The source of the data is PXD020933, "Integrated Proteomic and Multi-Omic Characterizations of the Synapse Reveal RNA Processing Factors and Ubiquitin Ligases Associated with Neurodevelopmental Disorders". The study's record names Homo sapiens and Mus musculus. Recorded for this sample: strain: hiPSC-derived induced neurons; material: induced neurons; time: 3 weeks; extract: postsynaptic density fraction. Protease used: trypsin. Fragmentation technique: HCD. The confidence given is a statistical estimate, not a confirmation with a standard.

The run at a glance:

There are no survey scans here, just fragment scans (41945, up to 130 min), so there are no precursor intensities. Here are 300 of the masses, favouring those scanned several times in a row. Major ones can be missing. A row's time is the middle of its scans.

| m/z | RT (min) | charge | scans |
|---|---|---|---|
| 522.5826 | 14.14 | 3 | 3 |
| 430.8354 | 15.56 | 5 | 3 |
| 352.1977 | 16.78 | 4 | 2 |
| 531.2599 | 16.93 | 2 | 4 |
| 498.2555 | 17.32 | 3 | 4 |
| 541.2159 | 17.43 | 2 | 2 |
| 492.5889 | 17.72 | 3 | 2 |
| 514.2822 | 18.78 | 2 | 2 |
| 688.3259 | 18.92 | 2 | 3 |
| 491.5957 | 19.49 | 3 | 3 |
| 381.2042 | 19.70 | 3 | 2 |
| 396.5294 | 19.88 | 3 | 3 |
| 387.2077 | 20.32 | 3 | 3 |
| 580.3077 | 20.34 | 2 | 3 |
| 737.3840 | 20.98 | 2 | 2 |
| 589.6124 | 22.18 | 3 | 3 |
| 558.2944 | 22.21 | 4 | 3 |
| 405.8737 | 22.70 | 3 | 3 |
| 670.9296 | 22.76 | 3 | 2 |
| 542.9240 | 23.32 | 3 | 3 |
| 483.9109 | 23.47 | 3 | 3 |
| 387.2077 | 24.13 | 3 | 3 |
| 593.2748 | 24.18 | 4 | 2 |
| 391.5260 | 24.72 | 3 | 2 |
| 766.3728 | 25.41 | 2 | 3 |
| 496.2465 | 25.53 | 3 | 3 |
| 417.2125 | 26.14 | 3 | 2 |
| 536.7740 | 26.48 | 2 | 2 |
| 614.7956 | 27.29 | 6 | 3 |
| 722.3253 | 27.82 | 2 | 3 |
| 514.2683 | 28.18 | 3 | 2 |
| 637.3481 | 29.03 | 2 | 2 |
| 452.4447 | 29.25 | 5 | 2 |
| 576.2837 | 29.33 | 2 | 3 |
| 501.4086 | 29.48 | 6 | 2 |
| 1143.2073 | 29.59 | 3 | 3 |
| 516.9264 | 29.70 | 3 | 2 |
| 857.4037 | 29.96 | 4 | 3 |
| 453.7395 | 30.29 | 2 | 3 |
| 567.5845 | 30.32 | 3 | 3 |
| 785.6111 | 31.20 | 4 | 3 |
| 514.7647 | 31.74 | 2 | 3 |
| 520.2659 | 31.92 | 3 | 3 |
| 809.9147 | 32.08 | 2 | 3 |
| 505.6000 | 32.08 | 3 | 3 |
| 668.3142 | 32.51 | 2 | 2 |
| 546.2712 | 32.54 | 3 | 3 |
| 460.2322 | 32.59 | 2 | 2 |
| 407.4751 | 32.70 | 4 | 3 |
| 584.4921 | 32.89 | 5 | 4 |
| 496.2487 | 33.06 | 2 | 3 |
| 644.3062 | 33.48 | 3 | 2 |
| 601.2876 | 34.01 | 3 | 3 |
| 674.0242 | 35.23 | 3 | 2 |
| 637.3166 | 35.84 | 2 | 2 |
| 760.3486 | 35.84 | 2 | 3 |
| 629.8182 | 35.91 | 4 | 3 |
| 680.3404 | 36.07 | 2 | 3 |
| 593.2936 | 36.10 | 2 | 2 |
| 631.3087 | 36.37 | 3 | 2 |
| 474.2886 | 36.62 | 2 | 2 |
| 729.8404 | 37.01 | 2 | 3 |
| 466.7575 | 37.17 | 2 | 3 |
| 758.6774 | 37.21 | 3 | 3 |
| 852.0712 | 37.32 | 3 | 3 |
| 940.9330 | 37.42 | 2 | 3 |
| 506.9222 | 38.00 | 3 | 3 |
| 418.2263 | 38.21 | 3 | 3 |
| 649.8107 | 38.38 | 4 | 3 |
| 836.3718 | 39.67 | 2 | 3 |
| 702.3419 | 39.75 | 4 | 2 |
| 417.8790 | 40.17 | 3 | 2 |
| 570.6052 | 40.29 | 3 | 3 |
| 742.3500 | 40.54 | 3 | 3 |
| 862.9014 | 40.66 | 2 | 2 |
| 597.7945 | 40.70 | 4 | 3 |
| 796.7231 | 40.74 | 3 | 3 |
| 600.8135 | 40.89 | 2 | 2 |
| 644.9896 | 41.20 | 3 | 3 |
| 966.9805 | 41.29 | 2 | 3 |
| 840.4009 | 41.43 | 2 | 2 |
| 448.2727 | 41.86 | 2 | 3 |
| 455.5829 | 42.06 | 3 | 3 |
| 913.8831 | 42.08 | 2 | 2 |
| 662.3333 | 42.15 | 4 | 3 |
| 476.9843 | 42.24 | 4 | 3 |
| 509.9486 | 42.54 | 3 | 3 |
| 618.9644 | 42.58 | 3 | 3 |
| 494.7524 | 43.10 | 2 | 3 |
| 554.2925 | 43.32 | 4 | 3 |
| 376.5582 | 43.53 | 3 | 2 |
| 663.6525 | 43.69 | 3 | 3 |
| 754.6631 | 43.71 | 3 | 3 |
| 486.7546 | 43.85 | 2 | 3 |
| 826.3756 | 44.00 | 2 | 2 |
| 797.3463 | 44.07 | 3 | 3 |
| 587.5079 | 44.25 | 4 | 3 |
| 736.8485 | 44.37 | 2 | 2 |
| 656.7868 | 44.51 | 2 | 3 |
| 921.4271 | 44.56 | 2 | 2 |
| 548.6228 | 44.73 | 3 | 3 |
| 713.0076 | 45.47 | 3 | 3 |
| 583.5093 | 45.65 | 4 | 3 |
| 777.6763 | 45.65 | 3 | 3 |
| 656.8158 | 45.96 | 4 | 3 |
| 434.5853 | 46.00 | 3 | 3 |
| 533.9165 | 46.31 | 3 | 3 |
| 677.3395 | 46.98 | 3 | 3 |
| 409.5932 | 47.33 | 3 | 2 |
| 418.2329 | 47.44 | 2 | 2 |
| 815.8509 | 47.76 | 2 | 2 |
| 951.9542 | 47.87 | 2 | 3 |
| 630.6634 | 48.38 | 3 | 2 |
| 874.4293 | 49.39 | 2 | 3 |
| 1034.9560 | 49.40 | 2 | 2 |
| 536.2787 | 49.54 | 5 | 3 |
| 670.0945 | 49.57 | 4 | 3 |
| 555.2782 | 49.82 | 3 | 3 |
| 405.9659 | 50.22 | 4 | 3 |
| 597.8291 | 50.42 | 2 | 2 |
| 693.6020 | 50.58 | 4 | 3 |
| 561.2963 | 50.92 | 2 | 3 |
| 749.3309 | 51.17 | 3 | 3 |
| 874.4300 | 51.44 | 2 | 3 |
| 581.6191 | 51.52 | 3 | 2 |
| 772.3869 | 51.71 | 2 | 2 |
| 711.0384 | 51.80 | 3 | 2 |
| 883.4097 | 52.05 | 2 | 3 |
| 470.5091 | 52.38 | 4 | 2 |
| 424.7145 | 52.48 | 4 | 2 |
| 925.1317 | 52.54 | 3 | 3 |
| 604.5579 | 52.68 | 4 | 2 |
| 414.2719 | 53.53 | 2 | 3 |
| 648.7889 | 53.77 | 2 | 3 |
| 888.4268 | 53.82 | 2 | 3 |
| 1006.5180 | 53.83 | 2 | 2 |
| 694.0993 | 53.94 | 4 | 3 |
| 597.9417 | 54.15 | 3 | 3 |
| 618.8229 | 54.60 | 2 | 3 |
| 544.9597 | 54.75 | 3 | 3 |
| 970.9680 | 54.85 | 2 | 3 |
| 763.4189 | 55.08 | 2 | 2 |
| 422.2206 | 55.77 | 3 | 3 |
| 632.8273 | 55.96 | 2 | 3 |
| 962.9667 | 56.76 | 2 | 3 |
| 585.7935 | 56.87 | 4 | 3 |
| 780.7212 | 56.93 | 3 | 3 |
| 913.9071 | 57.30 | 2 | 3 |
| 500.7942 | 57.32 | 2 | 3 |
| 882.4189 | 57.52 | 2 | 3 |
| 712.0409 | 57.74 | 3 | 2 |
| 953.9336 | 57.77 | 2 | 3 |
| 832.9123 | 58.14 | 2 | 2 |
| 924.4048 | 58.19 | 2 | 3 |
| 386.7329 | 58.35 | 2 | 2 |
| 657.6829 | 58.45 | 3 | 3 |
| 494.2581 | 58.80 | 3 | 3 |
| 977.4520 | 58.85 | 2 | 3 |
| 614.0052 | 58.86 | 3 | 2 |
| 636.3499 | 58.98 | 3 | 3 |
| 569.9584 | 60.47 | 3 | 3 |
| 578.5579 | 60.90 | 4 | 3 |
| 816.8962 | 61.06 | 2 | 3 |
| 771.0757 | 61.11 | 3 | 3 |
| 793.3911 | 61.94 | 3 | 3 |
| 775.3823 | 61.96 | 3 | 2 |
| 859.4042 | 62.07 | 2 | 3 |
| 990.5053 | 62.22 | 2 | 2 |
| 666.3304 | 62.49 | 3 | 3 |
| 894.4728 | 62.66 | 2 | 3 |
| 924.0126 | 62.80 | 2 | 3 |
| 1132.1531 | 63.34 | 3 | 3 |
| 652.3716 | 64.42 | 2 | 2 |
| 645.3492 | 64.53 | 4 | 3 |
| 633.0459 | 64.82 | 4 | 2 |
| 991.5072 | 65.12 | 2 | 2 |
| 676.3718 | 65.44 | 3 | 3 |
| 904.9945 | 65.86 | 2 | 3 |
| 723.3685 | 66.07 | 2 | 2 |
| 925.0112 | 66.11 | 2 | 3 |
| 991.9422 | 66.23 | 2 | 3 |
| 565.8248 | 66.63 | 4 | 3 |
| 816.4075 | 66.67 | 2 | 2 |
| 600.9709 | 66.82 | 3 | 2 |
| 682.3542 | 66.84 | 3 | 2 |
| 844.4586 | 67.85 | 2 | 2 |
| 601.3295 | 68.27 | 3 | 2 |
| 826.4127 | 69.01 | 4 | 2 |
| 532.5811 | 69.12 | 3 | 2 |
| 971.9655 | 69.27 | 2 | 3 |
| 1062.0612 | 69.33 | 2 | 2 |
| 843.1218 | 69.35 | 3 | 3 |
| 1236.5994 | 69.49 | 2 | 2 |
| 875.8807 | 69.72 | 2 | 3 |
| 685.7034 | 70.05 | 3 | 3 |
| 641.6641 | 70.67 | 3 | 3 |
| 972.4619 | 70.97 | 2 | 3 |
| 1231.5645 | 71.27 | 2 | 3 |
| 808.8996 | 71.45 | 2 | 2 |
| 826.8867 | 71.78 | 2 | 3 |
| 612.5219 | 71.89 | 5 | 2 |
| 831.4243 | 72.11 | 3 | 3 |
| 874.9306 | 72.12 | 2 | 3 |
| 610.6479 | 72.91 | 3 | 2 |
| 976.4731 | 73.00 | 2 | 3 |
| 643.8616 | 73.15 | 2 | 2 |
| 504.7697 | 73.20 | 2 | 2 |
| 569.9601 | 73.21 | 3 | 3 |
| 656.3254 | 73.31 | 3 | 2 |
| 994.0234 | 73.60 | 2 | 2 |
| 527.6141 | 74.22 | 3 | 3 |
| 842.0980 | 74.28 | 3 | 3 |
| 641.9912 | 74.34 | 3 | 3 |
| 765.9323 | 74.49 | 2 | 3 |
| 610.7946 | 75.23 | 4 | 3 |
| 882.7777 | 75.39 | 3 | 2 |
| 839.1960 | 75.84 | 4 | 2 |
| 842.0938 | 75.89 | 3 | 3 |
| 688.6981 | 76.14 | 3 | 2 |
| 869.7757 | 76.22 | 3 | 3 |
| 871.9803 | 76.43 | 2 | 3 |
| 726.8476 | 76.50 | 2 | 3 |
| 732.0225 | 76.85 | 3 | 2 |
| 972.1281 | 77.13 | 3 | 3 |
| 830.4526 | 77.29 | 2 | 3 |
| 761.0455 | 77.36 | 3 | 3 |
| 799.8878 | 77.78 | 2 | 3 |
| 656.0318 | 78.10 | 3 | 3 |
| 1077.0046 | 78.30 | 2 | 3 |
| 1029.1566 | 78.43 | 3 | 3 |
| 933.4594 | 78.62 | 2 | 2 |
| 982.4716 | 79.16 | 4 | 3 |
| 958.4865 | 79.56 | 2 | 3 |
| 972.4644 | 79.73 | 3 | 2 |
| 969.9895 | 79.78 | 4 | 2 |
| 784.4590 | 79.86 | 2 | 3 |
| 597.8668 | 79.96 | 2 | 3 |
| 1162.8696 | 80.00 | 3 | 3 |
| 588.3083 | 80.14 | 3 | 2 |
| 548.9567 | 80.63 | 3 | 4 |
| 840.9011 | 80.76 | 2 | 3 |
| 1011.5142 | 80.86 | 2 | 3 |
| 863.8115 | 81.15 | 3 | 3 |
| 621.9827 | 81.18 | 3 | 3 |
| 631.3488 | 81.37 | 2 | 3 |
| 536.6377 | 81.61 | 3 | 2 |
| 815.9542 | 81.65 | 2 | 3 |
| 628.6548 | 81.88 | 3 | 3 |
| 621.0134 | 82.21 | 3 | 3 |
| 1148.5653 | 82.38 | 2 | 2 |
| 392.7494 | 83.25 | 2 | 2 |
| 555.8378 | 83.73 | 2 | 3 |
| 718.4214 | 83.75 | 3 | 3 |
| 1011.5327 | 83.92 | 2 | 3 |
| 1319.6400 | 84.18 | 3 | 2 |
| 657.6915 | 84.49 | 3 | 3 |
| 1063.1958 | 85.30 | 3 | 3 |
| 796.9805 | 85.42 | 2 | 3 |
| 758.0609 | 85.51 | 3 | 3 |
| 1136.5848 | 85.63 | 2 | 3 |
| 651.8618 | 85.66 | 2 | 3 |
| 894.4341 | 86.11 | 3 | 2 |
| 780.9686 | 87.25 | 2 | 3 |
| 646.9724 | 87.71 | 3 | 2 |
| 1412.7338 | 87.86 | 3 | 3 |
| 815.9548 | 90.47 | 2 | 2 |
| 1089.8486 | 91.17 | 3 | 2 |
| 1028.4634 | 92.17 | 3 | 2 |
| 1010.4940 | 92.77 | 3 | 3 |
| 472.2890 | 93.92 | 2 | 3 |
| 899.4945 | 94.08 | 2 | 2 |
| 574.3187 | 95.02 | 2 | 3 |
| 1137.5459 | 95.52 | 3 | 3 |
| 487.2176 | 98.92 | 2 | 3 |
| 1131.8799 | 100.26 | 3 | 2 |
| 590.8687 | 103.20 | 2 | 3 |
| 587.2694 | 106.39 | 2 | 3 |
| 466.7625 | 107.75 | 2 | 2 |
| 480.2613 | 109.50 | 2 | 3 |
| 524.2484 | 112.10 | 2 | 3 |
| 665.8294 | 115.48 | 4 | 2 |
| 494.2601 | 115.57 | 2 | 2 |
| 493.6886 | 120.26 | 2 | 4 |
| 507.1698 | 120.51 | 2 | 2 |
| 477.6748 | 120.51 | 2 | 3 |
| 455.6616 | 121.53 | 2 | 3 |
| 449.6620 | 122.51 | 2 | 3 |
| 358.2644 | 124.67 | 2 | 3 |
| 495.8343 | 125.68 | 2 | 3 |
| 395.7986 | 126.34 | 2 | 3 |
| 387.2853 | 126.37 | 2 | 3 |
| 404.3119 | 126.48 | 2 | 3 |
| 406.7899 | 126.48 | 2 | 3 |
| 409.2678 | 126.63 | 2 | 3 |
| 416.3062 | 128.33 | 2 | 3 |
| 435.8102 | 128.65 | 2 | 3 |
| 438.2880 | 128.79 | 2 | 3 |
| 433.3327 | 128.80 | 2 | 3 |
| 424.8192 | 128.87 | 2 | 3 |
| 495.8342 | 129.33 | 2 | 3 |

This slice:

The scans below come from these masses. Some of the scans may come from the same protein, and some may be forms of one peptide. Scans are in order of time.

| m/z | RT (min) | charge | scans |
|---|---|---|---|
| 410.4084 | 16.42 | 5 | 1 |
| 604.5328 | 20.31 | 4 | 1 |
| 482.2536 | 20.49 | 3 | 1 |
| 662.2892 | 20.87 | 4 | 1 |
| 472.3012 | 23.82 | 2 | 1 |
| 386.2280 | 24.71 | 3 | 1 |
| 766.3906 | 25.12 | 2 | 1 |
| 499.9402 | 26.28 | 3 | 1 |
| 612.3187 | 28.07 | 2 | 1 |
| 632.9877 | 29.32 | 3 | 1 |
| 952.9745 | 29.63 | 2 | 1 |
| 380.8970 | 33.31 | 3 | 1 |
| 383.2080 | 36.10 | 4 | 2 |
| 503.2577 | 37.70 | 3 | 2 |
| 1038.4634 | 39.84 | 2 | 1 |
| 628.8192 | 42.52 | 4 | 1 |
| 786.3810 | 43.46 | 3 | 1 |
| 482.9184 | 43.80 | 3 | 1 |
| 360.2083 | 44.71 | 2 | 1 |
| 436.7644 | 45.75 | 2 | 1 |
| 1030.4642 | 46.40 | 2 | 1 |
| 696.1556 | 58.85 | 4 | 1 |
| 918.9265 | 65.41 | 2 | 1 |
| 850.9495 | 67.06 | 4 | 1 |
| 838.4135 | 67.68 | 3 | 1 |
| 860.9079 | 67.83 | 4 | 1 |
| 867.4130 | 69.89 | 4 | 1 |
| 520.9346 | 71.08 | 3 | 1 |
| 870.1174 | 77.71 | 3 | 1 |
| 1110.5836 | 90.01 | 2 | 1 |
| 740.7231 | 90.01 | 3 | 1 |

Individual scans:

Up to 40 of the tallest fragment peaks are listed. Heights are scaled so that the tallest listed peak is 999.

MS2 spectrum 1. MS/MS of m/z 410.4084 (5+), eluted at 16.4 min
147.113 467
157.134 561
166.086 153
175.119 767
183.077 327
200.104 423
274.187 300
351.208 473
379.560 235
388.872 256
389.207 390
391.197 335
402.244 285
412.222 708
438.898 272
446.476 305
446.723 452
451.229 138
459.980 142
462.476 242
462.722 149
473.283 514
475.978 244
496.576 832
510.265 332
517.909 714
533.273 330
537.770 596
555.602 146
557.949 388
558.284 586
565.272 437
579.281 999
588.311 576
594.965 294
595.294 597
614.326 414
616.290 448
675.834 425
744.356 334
What each peak is:
175.119,y1 +R
274.187,y2 +V
402.244,y3 +Q
473.283,y4 +A
588.311,y5 +D
517.909,y12^3
555.602,y13^3 +L
579.281,y14^3 +A
446.723,b8-H2O^2
157.134,a2
451.229,int ALHE
Best match: LAQALHEM(ox)REQHDAQVR (very strong, 99%)
Source protein: Lamin-B1 (LMNB1, P20700)

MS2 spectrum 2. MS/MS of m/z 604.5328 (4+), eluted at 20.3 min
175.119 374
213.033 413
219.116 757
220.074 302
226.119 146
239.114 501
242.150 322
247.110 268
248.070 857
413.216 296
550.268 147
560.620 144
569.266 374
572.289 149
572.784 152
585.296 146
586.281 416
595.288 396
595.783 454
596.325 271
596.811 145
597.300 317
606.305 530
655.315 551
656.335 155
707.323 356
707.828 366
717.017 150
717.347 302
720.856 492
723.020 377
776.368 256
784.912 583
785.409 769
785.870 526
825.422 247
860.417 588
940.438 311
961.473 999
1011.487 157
What each peak is:
655.315,y5
825.422,y7 +GI
413.216,y7^2
940.438,y8 +N(deam)
1011.487,y9 +A
707.323,y14^2
723.020,y21^3
776.368,y22^3 +C(cam)
248.070,b2 +SC(cam)
569.266,y11-H2O^2
220.074,a2
707.828,y14^2 13C
Best match: SC(cam)PDKAQTIGNSGSAN(deam)GIHQQDK picked at isotope +1 (weak, 60%)
Source protein: CAP-Gly domain-containing linker protein 2 (CLIP2, Q9UDT6), if the peptide is right

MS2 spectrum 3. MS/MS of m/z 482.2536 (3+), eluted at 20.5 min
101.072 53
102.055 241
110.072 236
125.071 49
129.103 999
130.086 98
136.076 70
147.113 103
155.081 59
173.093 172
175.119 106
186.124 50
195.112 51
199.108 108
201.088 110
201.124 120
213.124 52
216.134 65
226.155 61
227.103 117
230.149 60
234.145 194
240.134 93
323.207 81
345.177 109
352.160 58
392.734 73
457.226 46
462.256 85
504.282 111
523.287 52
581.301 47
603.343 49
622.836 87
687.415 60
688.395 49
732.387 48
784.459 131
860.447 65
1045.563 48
What each peak is:
175.119,y1 +R
504.282,y4 +ESL
603.343,y5 +V
732.387,y6 +E
860.447,y7 +Q
1045.563,y9 +GK
523.287,y9^2
622.836,y11^2 +AQ
201.088,b2 +AE
173.093,a2
101.072,imm Q
102.055,imm E
Best match: AEAQGKQEVESLR (very strong, 99%)
Source protein: CAP-Gly domain-containing linker protein 2 (CLIP2, Q9UDT6)

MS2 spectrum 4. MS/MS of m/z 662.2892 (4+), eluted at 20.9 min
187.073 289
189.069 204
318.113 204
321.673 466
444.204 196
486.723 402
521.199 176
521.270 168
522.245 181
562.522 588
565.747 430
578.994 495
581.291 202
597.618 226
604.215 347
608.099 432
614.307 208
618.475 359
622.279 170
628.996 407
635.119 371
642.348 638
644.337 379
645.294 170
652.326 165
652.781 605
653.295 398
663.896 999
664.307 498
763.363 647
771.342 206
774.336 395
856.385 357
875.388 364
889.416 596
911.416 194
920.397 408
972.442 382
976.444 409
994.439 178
What each peak is:
444.204,y3 +C(cam)HK
614.307,y5 +GI
774.336,y6 +C(cam)
875.388,y7 +T
972.442,y8 +P
486.723,y8^2
522.245,y9^2 +A
189.069,b2 +MG
318.113,b3 +E
856.385,y15-NH3^2
920.397,y16-NH3^2
Best match: MGEESQQQQEQKGDAPTC(cam)GIC(cam)HK (strong, 90%)
Source protein: Regulating synaptic membrane exocytosis protein 2 (RIMS2, Q9UQ26)

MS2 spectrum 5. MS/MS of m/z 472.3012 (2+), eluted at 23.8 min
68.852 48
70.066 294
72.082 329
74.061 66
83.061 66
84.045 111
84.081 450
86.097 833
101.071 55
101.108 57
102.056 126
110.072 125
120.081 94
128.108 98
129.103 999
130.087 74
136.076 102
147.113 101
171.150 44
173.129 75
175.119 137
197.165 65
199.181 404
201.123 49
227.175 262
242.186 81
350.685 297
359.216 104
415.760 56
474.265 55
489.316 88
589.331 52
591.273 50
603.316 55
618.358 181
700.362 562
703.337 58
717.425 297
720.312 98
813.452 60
What each peak is:
147.113,y1 +K
489.316,y4 +SVR
618.358,y5 +E
717.425,y6 +V
359.216,y6^2
415.760,y7^2 +L
227.175,b2 +LL
129.103,y1-H2O
130.087,y1-NH3
199.181,a2
72.082,imm V
84.045,imm E-H2O
84.081,imm K-NH3
86.097,imm L/I
101.108,imm K
102.056,imm E
Best match: LLVESVRK (very strong, 99%)
Source protein: CAP-Gly domain-containing linker protein 2 (CLIP2, Q9UDT6)

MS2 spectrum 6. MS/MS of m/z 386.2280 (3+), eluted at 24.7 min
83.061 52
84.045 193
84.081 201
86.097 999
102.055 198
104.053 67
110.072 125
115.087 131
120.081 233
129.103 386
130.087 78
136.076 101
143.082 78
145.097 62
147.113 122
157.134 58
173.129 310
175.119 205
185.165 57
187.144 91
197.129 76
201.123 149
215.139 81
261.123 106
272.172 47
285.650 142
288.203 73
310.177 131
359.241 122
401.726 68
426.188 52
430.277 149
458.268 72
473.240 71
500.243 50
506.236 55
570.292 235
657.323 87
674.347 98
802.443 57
What each peak is:
175.119,y1 +R
674.347,y5
802.443,y6 +K
401.726,y6^2
458.268,y7^2 +L
143.082,b2 +AA
657.323,y5-NH3
115.087,a2
84.045,imm E-H2O
84.081,imm K-NH3
86.097,imm L/I
102.055,imm E
Best match: AAVLKEQLER (very strong, 99%)
Source protein: Serine/threonine-protein kinase Nek1 (NEK1, Q96PY6)

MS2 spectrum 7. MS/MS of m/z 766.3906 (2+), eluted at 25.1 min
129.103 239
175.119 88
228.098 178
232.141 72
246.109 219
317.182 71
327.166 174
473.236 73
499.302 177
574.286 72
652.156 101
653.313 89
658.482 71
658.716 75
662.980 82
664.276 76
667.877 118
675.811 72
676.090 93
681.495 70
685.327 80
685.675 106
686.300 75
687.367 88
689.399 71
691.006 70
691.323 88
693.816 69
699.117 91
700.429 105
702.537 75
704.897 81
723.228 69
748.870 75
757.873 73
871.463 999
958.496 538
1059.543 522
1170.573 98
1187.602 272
What each peak is:
175.119,y1 +R
232.141,y2 +G
499.302,y5 +PVA
871.463,y9
958.496,y10 +S
1059.543,y11 +T
1187.602,y12 +Q
246.109,b3 +TGS
473.236,b5 +VQ
574.286,b6 +T
1170.573,y12-NH3
228.098,b3-H2O
327.166,b4-H2O
757.873,p-NH3^2
Best match: TGSVQTSPSSTPVAGR (very strong, 99%)
Source protein: Regulating synaptic membrane exocytosis protein 2 (RIMS2, Q9UQ26)

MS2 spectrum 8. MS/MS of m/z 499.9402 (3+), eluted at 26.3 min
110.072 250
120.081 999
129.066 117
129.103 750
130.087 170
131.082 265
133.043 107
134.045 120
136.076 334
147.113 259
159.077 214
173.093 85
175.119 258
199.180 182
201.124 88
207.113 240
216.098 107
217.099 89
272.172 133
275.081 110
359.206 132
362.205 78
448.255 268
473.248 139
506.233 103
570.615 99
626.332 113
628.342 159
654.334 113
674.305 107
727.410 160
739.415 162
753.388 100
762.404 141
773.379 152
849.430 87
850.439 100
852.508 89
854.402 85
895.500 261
What each peak is:
175.119,y1 +R
895.500,y9
448.255,y9^2
159.077,b2 +SA
131.082,a2
Best match: SASQTKPPDGALAVR (weak, 60%)
Source protein: Glutamate receptor-interacting protein 1 (GRIP1, Q9Y3R0), if the peptide is right

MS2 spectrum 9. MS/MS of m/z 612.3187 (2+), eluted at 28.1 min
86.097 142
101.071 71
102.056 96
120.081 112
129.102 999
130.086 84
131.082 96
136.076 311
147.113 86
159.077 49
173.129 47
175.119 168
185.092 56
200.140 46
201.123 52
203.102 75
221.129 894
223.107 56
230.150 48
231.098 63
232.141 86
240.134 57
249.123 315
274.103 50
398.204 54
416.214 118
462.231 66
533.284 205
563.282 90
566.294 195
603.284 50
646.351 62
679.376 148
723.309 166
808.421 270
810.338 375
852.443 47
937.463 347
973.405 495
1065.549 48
What each peak is:
175.119,y1 +R
679.376,y5
808.421,y6 +E
937.463,y7 +E
200.140,b2 +KA
416.214,b4 +SE
398.204,b4-H2O
86.097,imm L/I
102.056,imm E
136.076,imm Y
Best match: KASEEEYVIR (very strong, 99%)
Source protein: Rho guanine nucleotide exchange factor 6 (Arhgef6, Q8K4I3, Mus musculus)
Looks chimeric with: TFYSC(cam)TTEGR (2+), giving y2 232.141, b2 249.123, y4 462.231, y5 563.282, y6 723.309, y7 810.338, y8 973.405

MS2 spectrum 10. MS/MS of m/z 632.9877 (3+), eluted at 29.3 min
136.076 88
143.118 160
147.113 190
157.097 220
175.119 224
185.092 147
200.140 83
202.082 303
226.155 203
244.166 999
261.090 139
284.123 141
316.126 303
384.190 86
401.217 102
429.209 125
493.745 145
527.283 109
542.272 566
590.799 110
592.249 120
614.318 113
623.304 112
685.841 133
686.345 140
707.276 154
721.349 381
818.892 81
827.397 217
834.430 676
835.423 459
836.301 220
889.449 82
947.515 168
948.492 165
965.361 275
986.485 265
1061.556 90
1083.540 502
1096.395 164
What each peak is:
147.113,y1 +K
244.166,y2 +P
527.283,y5 +PAD
685.841,b12^2
827.397,b15^2 +PAD
226.155,y2-H2O
818.892,b15-NH3^2
284.123,int DPA
686.345,b12^2 13C
Best match: KTQELAFATHQDPADPK (weak, 60%)
Source protein: Dedicator of cytokinesis protein 7 (DOCK7, Q96N67), if the peptide is right

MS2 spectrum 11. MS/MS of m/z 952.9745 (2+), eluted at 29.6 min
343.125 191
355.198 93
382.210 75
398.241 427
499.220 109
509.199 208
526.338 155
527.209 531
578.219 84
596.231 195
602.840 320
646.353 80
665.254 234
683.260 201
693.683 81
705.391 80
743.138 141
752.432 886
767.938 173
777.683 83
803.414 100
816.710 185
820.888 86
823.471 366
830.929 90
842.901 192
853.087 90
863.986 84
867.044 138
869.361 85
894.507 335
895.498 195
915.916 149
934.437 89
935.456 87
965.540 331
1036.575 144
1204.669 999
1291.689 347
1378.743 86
What each peak is:
398.241,y4
526.338,y5 +K
752.432,y7 +PE
823.471,y8 +A
894.507,y9 +A
965.540,y10 +A
1036.575,y11 +A
1204.669,y13 +PA
602.840,y13^2
1291.689,y14 +S
646.353,y14^2
1378.743,y15 +S
343.125,b4
527.209,b6 +PS
869.361,b10
509.199,b6-H2O
596.231,b7-H2O
683.260,b8-H2O
355.198,int PEK
382.210,int PAAAA
Best match: (pyro)-QSSGPSSSPAAAAAPEKPGPK (very strong, 99%)
Source protein: CAP-Gly domain-containing linker protein 2 (CLIP2, Q9UDT6)

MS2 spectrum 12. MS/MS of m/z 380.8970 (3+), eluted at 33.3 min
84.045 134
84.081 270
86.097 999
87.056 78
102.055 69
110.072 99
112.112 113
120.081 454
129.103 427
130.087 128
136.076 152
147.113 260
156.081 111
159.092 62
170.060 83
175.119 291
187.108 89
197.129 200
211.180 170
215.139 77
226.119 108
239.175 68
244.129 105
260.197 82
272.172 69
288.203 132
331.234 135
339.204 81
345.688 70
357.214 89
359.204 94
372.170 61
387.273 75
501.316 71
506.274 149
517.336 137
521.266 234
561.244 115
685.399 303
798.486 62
What each peak is:
175.119,y1 +R
288.203,y2 +L
387.273,y3 +V
501.316,y4 +N
685.399,y6 +PS
798.486,y7 +L
187.108,a2
357.214,int DKL
84.081,imm K-NH3
86.097,imm L/I
87.056,imm N
Best match: VDKLPSNVLR (very strong, 99%)
Source protein: Serine/threonine-protein kinase WNK3 (WNK3, Q9BYP7)

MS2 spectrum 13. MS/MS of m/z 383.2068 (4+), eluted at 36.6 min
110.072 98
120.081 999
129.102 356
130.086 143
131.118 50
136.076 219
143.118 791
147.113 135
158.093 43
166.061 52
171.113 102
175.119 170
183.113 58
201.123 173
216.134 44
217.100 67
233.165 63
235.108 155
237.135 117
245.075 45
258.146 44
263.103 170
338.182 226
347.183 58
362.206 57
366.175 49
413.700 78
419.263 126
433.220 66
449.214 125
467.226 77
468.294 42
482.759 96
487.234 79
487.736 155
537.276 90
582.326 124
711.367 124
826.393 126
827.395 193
What each peak is:
175.119,y1 +R
338.182,y2 +Y
467.226,y3 +E
237.135,b2 +VH
366.175,b3 +E
482.759,b8^2
158.093,y1-NH3
449.214,y3-H2O
110.072,imm H
136.076,imm Y
Best match: VHELEKLDVEYR (very strong, 99%)
Source protein: CAP-Gly domain-containing linker protein 2 (CLIP2, Q9UDT6)

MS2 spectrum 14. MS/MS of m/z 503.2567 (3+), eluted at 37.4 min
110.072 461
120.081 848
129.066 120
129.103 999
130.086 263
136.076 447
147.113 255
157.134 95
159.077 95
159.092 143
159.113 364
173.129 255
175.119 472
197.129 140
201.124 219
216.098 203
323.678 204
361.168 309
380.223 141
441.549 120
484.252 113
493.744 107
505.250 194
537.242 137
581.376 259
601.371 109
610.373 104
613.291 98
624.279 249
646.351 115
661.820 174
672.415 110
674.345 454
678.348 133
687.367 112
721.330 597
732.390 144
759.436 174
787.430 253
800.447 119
What each peak is:
175.119,y1 +R
537.242,y4 +C(cam)TT
624.279,y5 +S
721.330,y6 +P
361.168,y6^2
674.345,b5
787.430,b6 +L
646.351,a5
759.436,a6
120.081,imm F
Best match: FC(cam)RPLLPSC(cam)TTR (strong, 90%)
Source protein: PH and SEC7 domain-containing protein 2 (PSD2, Q9BQI7)

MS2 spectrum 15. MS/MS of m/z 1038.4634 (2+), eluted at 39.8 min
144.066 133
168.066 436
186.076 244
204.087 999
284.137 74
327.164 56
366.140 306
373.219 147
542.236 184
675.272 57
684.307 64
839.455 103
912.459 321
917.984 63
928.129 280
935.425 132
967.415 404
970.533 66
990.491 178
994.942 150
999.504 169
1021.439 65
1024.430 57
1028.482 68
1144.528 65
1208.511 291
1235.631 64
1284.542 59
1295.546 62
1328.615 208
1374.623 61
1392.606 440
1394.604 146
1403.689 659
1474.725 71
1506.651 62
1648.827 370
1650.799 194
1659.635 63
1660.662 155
What each peak is:
1024.430,y9
1208.511,y11 +PS
1295.546,y12 +S
1392.606,y13 +P
1506.651,y14 +N
967.415,y18^2
684.307,b7
Best match: AAPWGSNPSPSAESTQAM(ox)DR (strong, 90%)
Source protein: Dedicator of cytokinesis protein 7 (DOCK7, Q96N67)

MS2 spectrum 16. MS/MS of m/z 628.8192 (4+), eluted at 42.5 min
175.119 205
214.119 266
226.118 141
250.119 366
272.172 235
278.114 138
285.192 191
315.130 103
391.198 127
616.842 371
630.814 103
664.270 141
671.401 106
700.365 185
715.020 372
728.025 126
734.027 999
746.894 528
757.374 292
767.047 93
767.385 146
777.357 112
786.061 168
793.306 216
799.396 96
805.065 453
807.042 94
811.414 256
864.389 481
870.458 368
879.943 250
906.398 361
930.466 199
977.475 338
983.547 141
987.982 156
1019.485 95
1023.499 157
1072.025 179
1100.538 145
What each peak is:
175.119,y1 +R
700.365,y6
746.894,y13^2
811.414,y14^2 +E
879.943,y15^2 +H
930.466,y16^2 +T
987.982,y17^2 +D
1023.499,y18^2 +A
1072.025,y19^2 +P
715.020,y19^3
1100.538,y20^2 +G
734.027,y20^3
767.047,y21^3 +V
786.061,y22^3 +G
805.065,y23^3 +G
214.119,b3 +VGG
226.118,int GPA
767.385,y21^3 13C
Best match: VGGVGPADTHEPLRPEAEPGELER (very strong, 99%)
Source protein: Myosin phosphatase Rho-interacting protein (MPRIP, Q6WCQ1)
Looks chimeric with: NYLSC(cam)DVEVR (2+), giving b2 278.114, b3 391.198, y6 777.357, y7 864.389, y8 977.475

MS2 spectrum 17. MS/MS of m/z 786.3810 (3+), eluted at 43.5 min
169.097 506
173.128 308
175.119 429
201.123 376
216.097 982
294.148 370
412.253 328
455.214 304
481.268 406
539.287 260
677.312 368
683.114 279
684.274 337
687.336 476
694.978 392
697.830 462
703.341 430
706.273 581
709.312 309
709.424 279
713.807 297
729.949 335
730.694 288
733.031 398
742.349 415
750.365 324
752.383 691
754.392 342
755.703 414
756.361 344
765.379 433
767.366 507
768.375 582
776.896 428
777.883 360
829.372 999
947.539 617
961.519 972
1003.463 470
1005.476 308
What each peak is:
294.148,y2 +M(ox)K
742.349,y6
829.372,y7 +S
765.379,y7-CH4SO
539.287,b6-H2O
756.361,b16-NH3^2
Best match: AATEALGEKSPDSATVSGYDIM(ox)K (weak, 60%)
Source protein: Myosin phosphatase Rho-interacting protein (MPRIP, Q6WCQ1), if the peptide is right

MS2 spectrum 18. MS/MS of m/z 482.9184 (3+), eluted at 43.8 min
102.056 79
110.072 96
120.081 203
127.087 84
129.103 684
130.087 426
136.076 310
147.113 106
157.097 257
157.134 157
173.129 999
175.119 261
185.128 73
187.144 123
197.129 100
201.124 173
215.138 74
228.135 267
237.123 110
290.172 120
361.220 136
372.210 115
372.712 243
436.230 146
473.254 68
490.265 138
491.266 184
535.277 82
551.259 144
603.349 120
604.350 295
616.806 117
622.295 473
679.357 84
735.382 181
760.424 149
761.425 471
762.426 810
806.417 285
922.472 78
What each peak is:
175.119,y1 +R
679.357,y5
922.472,y7 +DK
535.277,y8^2 +F
616.806,y9^2 +Y
215.138,b2 +IT
197.129,b2-H2O
622.295,b5-H2O
187.144,a2
120.081,imm F
136.076,imm Y
Best match: ITYFDKNYNLR (very strong, 99%)
Source protein: Dedicator of cytokinesis protein 7 (DOCK7, Q96N67)

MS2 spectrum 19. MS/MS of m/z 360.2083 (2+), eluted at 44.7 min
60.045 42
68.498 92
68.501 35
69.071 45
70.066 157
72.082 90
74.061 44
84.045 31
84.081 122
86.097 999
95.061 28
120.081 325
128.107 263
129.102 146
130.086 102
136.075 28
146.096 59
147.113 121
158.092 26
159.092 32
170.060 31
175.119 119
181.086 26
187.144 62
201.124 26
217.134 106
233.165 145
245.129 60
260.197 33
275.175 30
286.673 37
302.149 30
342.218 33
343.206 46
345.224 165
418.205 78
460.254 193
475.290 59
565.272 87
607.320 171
What each peak is:
147.113,y1 +K
260.197,y2 +L
475.290,y5 +GAS
286.673,y6^2 +P
245.129,b2 +FP
302.149,b3 +G
129.102,y1-H2O
130.086,y1-NH3
201.124,y4-NH3^2
217.134,a2
60.045,imm S
70.066,imm P
84.081,imm K-NH3
86.097,imm L/I
120.081,imm F
Best match: FPGASLK (very strong, 98%)
Source protein: Isoleucine--tRNA ligase, cytoplasmic (Iars1, Q8BU30, Mus musculus)

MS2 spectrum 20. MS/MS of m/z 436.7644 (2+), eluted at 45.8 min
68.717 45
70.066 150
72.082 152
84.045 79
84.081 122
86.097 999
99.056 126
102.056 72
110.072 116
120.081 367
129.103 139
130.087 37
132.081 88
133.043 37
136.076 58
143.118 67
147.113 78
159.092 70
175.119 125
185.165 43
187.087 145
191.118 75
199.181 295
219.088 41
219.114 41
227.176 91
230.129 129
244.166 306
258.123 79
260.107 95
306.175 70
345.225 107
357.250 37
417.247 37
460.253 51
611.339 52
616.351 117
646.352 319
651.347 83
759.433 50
What each peak is:
175.119,y1 +R
345.225,y3 +GI
460.253,y4 +D
646.352,y6 +SV
759.433,y7 +L
227.176,b2 +LL
199.181,a2
72.082,imm V
86.097,imm L/I
Best match: LLSVDGIR (very strong, 99%)
Source protein: Glutamate receptor-interacting protein 1 (GRIP1, Q9Y3R0)

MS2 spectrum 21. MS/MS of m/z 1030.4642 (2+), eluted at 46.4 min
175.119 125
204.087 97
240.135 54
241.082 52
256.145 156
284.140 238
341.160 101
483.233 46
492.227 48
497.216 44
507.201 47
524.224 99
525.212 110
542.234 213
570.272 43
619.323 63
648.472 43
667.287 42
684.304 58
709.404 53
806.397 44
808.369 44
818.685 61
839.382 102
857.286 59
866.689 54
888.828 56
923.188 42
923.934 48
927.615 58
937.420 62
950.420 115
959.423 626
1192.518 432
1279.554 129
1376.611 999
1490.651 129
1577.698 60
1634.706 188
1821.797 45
Compared with scan 15, this peptide measures about 16.00 Da lighter. Recurring here: that scan's b7. Shifted by that mass, divided by the ion's charge: that scan's y11 to 1192.518, y12 to 1279.554, y13 to 1376.611, y14 to 1490.651, y18^2 to 959.423.
What each peak is:
175.119,y1 +R
492.227,y4 +AMD
808.369,y7 +STQ
937.420,y8 +E
1192.518,y11 +PSA
1279.554,y12 +S
1376.611,y13 +P
1490.651,y14 +N
1577.698,y15 +S
1634.706,y16 +G
959.423,y18^2 +PW
240.135,b3 +AAP
483.233,b5 +WG
570.272,b6 +S
684.304,b7 +N
950.420,y18-H2O^2
667.287,b7-NH3
256.145,int PW-CO
284.140,int PW
341.160,int PWG
542.234,int PWGSN
Best match: AAPWGSNPSPSAESTQAMDR (very strong, 99%)
Source protein: Dedicator of cytokinesis protein 7 (DOCK7, Q96N67)

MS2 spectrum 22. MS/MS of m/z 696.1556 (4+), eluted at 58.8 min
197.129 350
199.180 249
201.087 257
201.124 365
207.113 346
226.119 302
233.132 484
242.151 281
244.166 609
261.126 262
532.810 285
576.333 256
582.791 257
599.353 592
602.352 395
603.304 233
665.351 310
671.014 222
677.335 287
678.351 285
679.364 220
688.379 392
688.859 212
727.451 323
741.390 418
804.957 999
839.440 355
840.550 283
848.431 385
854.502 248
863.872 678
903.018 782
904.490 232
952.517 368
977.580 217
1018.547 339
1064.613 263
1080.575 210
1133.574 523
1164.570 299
What each peak is:
599.353,y5
727.451,y6 +K
804.957,y15^2
854.502,y16^2 +V
903.018,y17^2 +P
602.352,y17^3
197.129,b2 +VP
977.580,b9
Best match: VPQIKPVSQPVGAEQQAALLKPDLVR (weak, 60%)
Source protein: Serine/threonine-protein kinase WNK3 (WNK3, Q9BYP7), if the peptide is right

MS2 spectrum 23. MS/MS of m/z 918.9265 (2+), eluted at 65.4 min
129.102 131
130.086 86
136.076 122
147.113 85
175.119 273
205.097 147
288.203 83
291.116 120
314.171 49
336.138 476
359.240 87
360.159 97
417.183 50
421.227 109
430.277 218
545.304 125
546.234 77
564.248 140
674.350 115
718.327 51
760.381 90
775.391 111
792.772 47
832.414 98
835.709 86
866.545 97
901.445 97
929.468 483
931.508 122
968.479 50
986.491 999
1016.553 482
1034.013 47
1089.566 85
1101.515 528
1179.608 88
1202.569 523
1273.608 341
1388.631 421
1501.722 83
What each peak is:
175.119,y1 +R
288.203,y2 +L
359.240,y3 +A
430.277,y4 +A
545.304,y5 +D
674.350,y6 +E
775.391,y7 +T
832.414,y8 +G
929.468,y9 +P
986.491,y10 +G
1101.515,y11 +D
1202.569,y12 +T
1273.608,y13 +A
1388.631,y14 +D
1501.722,y15 +L
205.097,b2 +FG
336.138,b3 +M
564.248,b5 +LD
968.479,y10-H2O
546.234,b5-H2O
718.327,b7-H2O
360.159,int MLD
417.183,int GMLD
Best match: FGMLDATDGPGTEDAALR (very strong, 99%)
Source protein: Myosin phosphatase Rho-interacting protein (MPRIP, Q6WCQ1)

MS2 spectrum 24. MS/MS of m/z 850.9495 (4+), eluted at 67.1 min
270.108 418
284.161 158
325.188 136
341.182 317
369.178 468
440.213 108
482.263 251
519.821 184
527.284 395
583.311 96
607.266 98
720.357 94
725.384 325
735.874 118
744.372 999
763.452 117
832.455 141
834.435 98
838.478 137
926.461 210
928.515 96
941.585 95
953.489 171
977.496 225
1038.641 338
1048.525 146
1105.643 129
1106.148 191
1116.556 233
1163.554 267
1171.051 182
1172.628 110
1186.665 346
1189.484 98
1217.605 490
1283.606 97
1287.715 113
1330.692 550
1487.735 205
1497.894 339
What each peak is:
941.585,y8
1038.641,y9 +P
519.821,y9^2
1105.643,y23^2
1189.484,b11
1106.148,y23^2 13C
Best match: KPEEDSSSNQSPAATKGPGPLGPGAPPPLLFLNK picked at isotope +2 (weak, 60%)
Source protein: Reticulon-1 (RTN1, Q16799), if the peptide is right

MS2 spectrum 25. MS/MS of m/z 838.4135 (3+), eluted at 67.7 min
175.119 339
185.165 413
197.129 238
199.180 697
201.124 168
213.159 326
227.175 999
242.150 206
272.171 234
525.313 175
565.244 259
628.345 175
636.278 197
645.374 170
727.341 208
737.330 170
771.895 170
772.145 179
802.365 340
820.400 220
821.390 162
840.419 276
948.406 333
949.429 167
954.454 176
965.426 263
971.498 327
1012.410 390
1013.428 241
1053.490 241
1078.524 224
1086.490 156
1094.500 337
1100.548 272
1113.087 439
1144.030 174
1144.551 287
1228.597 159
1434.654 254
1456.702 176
What each peak is:
525.313,y4
971.498,y7 +W(diox)VE
1100.548,y8 +E
1228.597,y9 +Q
1456.702,y11 +DL
1094.500,y17^2
1144.030,y18^2 +V
227.175,b2 +IL
954.454,y7-NH3
199.180,a2
Best match: ILVSC(cam)NNQQDLQEW(diox)VEHLQK (weak, 40%)
Source protein: Rho guanine nucleotide exchange factor 7 (ARHGEF7, Q14155), if the peptide is right

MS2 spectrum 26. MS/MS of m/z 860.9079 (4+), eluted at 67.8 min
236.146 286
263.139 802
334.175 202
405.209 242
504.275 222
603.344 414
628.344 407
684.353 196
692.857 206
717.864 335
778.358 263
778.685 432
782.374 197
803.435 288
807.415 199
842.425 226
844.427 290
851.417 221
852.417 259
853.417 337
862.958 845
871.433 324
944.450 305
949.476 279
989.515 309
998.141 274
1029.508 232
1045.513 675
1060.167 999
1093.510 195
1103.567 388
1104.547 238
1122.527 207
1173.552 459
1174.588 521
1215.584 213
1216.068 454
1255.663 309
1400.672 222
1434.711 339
What each peak is:
1255.663,y13
628.344,y13^2
692.857,y14^2 +E
871.433,y17^2 +ELD
949.476,y19^2 +GV
1029.508,y20^2 +C(cam)
1122.527,y21^2 +W
1215.584,y23^2 +GE
853.417,y24^3 +K
998.141,y28^3
1060.167,y30^3 +GE
263.139,b2 +YV
842.425,y9-H2O
684.353,y14-NH3^2
Best match: YVGETDFAKGEWC(cam)GVELDEPLGKNDGAVAGTR (strong, 90%)
Source protein: CAP-Gly domain-containing linker protein 2 (CLIP2, Q9UDT6)

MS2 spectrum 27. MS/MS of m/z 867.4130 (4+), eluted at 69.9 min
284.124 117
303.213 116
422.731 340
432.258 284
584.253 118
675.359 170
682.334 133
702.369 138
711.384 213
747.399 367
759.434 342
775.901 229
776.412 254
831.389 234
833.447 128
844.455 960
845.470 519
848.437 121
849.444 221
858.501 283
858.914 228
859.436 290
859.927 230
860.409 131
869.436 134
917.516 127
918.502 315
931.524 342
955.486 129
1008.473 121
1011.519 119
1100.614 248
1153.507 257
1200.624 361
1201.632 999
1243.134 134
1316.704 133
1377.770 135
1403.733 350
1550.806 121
What each peak is:
432.258,y4
747.399,y7 +SLD
844.455,y8 +P
422.731,y8^2
869.436,y16^2
831.389,b7
955.486,y9-NH3
860.409,y16-H2O^2
Best match: QTLNSTWQGTDLMHNHVLADDDQPSLDSLGR picked at isotope +2 (weak, 55%)
Source protein: Rho guanine nucleotide exchange factor 7 (ARHGEF7, Q14155), if the peptide is right

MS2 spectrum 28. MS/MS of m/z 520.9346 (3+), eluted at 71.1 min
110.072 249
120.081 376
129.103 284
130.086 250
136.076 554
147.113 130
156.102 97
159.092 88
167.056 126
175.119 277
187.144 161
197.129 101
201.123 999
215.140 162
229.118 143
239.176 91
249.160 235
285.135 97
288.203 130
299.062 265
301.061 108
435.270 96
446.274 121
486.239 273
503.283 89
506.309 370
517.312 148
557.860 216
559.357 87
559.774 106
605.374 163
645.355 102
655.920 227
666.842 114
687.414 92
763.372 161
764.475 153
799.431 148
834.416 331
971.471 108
What each peak is:
175.119,y1 +R
517.312,y4 +TLQ
763.372,y6 +MD
834.416,y7 +A
971.471,y8 +H
486.239,y8^2
559.774,y9^2 +F
666.842,y11^2 +TL
229.118,b2 +DI
201.123,a2
187.144,int IT-CO
197.129,int IT-H2O
215.140,int IT
285.135,int FH
110.072,imm H
120.081,imm F
Best match: DITLFHAMDTLQR (very strong, 99%)
Source protein: Metastasis-associated protein MTA2 (MTA2, O94776)

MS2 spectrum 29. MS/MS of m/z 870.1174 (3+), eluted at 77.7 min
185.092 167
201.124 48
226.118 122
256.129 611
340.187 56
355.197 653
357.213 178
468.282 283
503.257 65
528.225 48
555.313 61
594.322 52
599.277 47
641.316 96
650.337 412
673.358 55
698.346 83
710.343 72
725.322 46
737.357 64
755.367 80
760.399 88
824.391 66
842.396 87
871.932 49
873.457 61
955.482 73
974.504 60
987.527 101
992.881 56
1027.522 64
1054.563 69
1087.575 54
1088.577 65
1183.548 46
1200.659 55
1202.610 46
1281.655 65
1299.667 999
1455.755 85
What each peak is:
503.257,y5
673.358,y7 +AV
760.399,y8 +S
987.527,y11 +GGL
1088.577,y12 +T
1202.610,y14 +GG
1299.667,y15 +P
650.337,y15^2
1455.755,y17 +GV
1027.522,y25^2
185.092,b2 +(ac)-AA
256.129,b3 +A
355.197,b4 +V
468.282,b5 +L
555.313,b6 +S
1281.655,y15-H2O
594.322,b7-H2O
201.124,int LS
357.213,int VLSG
Best match: (ac)-AAAVLSGPSAGSAAGVPGGTGGLSAVSSGPR (strong, 90%)
Source protein: Proline-, glutamic acid- and leucine-rich protein 1 (PELP1, Q8IZL8)

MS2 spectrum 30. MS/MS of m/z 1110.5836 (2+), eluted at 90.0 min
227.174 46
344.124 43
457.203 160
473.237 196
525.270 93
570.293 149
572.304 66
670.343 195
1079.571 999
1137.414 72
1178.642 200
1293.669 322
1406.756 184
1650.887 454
What each peak is:
670.343,y6
1079.571,y10
1178.642,y11 +V
1293.669,y12 +D
1406.756,y13 +L
1650.887,y15 +PF
227.174,b2 +IL
570.293,b6
344.124,int DGGN
473.237,int PFLD
Best match: ILDGGNPFLDVPQALSATTYK (strong, 90%)
Source protein: PH and SEC7 domain-containing protein 2 (PSD2, Q9BQI7)

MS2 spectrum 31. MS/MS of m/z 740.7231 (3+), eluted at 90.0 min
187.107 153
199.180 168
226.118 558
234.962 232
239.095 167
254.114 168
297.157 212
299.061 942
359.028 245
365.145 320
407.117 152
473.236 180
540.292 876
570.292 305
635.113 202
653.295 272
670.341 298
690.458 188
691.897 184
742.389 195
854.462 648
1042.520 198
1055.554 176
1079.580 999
The same neutral mass as scan 30, in a different charge state and at about the same time. Shared peaks include scan 30's b6, y6 and y10.
What each peak is:
670.341,y6
854.462,y8 +AL
1079.580,y10 +PQ
540.292,y10^2
570.292,b6
1042.520,b10
199.180,a2
226.118,int PQ
297.157,int PQA
Best match: ILDGGNPFLDVPQALSATTYK (strong, 90%)
Source protein: PH and SEC7 domain-containing protein 2 (PSD2, Q9BQI7)

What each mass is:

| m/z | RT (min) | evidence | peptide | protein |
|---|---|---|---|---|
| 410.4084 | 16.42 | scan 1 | LAQALHEM(ox)REQHDAQVR | LMNB1 |
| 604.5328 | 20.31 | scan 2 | SC(cam)PDKAQTIGNSGSAN(deam)GIHQQDK picked at isotope +1 (uncertain) | CLIP2, if the peptide is right |
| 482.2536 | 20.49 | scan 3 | AEAQGKQEVESLR | CLIP2 |
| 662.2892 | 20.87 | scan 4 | MGEESQQQQEQKGDAPTC(cam)GIC(cam)HK | RIMS2 |
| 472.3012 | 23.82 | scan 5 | LLVESVRK | CLIP2 |
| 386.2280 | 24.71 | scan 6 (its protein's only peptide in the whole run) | AAVLKEQLER | NEK1 (rests on one peptide) |
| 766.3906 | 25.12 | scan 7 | TGSVQTSPSSTPVAGR | RIMS2 |
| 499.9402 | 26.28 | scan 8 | SASQTKPPDGALAVR (uncertain) | GRIP1, if the peptide is right |
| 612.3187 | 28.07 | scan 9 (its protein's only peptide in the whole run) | KASEEEYVIR | Arhgef6 (rests on one peptide) |
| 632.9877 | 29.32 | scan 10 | KTQELAFATHQDPADPK (uncertain) | DOCK7, if the peptide is right |
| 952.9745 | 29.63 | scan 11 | (pyro)-QSSGPSSSPAAAAAPEKPGPK | CLIP2 |
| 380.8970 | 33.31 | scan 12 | VDKLPSNVLR | WNK3 |
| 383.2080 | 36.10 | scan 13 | VHELEKLDVEYR | CLIP2 |
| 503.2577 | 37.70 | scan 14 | FC(cam)RPLLPSC(cam)TTR | PSD2 |
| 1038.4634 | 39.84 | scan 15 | AAPWGSNPSPSAESTQAM(ox)DR | DOCK7 |
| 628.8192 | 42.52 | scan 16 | VGGVGPADTHEPLRPEAEPGELER | MPRIP |
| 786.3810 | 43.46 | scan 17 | AATEALGEKSPDSATVSGYDIM(ox)K (uncertain) | MPRIP, if the peptide is right |
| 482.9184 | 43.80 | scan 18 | ITYFDKNYNLR | DOCK7 |
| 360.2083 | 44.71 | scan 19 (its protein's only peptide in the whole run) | FPGASLK | Iars1 (rests on one peptide) |
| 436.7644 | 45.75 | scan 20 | LLSVDGIR | GRIP1 |
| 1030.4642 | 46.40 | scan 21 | AAPWGSNPSPSAESTQAMDR | DOCK7 |
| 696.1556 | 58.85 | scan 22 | VPQIKPVSQPVGAEQQAALLKPDLVR (uncertain) | WNK3, if the peptide is right |
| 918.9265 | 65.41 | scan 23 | FGMLDATDGPGTEDAALR | MPRIP |
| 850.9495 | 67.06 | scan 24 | KPEEDSSSNQSPAATKGPGPLGPGAPPPLLFLNK picked at isotope +2 (uncertain) | RTN1, if the peptide is right |
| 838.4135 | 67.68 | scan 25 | ILVSC(cam)NNQQDLQEW(diox)VEHLQK (only a guess) | ARHGEF7, if the peptide is right |
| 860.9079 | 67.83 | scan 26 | YVGETDFAKGEWC(cam)GVELDEPLGKNDGAVAGTR | CLIP2 |
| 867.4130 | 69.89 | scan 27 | QTLNSTWQGTDLMHNHVLADDDQPSLDSLGR picked at isotope +2 (uncertain) | ARHGEF7, if the peptide is right |
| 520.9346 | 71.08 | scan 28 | DITLFHAMDTLQR | MTA2 |
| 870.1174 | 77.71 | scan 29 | (ac)-AAAVLSGPSAGSAAGVPGGTGGLSAVSSGPR | PELP1 |
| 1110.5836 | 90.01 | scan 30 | ILDGGNPFLDVPQALSATTYK | PSD2 |
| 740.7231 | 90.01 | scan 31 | ILDGGNPFLDVPQALSATTYK | PSD2 |

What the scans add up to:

- Scans 3, 5, 11, 13 and 26: 5 peptides of CAP-Gly domain-containing linker protein 2 (CLIP2, Q9UDT6). These scans cover residues 47-67, 237-268, 419-426, 732-743 and 772-784 of its 1046 residues. Scan 2 may belong here too.
- Scans 4 and 7: 2 peptides of Regulating synaptic membrane exocytosis protein 2 (RIMS2, Q9UQ26). These scans cover residues 106-128 and 1142-1157 of its 1411 residues.
- Scans 14, 30 and 31: 2 peptides of PH and SEC7 domain-containing protein 2 (PSD2, Q9BQI7). These scans cover residues 495-515 and 642-653 of its 771 residues.
- Scans 15, 18 and 21: 2 peptides of Dedicator of cytokinesis protein 7 (DOCK7, Q96N67). These scans cover residues 938-957 and 1929-1939 of its 2140 residues. Scan 10 may belong here too.
- Scans 16 and 23: 2 peptides of Myosin phosphatase Rho-interacting protein (MPRIP, Q6WCQ1). These scans cover residues 560-583 and 596-613 of its 1025 residues. Scan 17 may belong here too.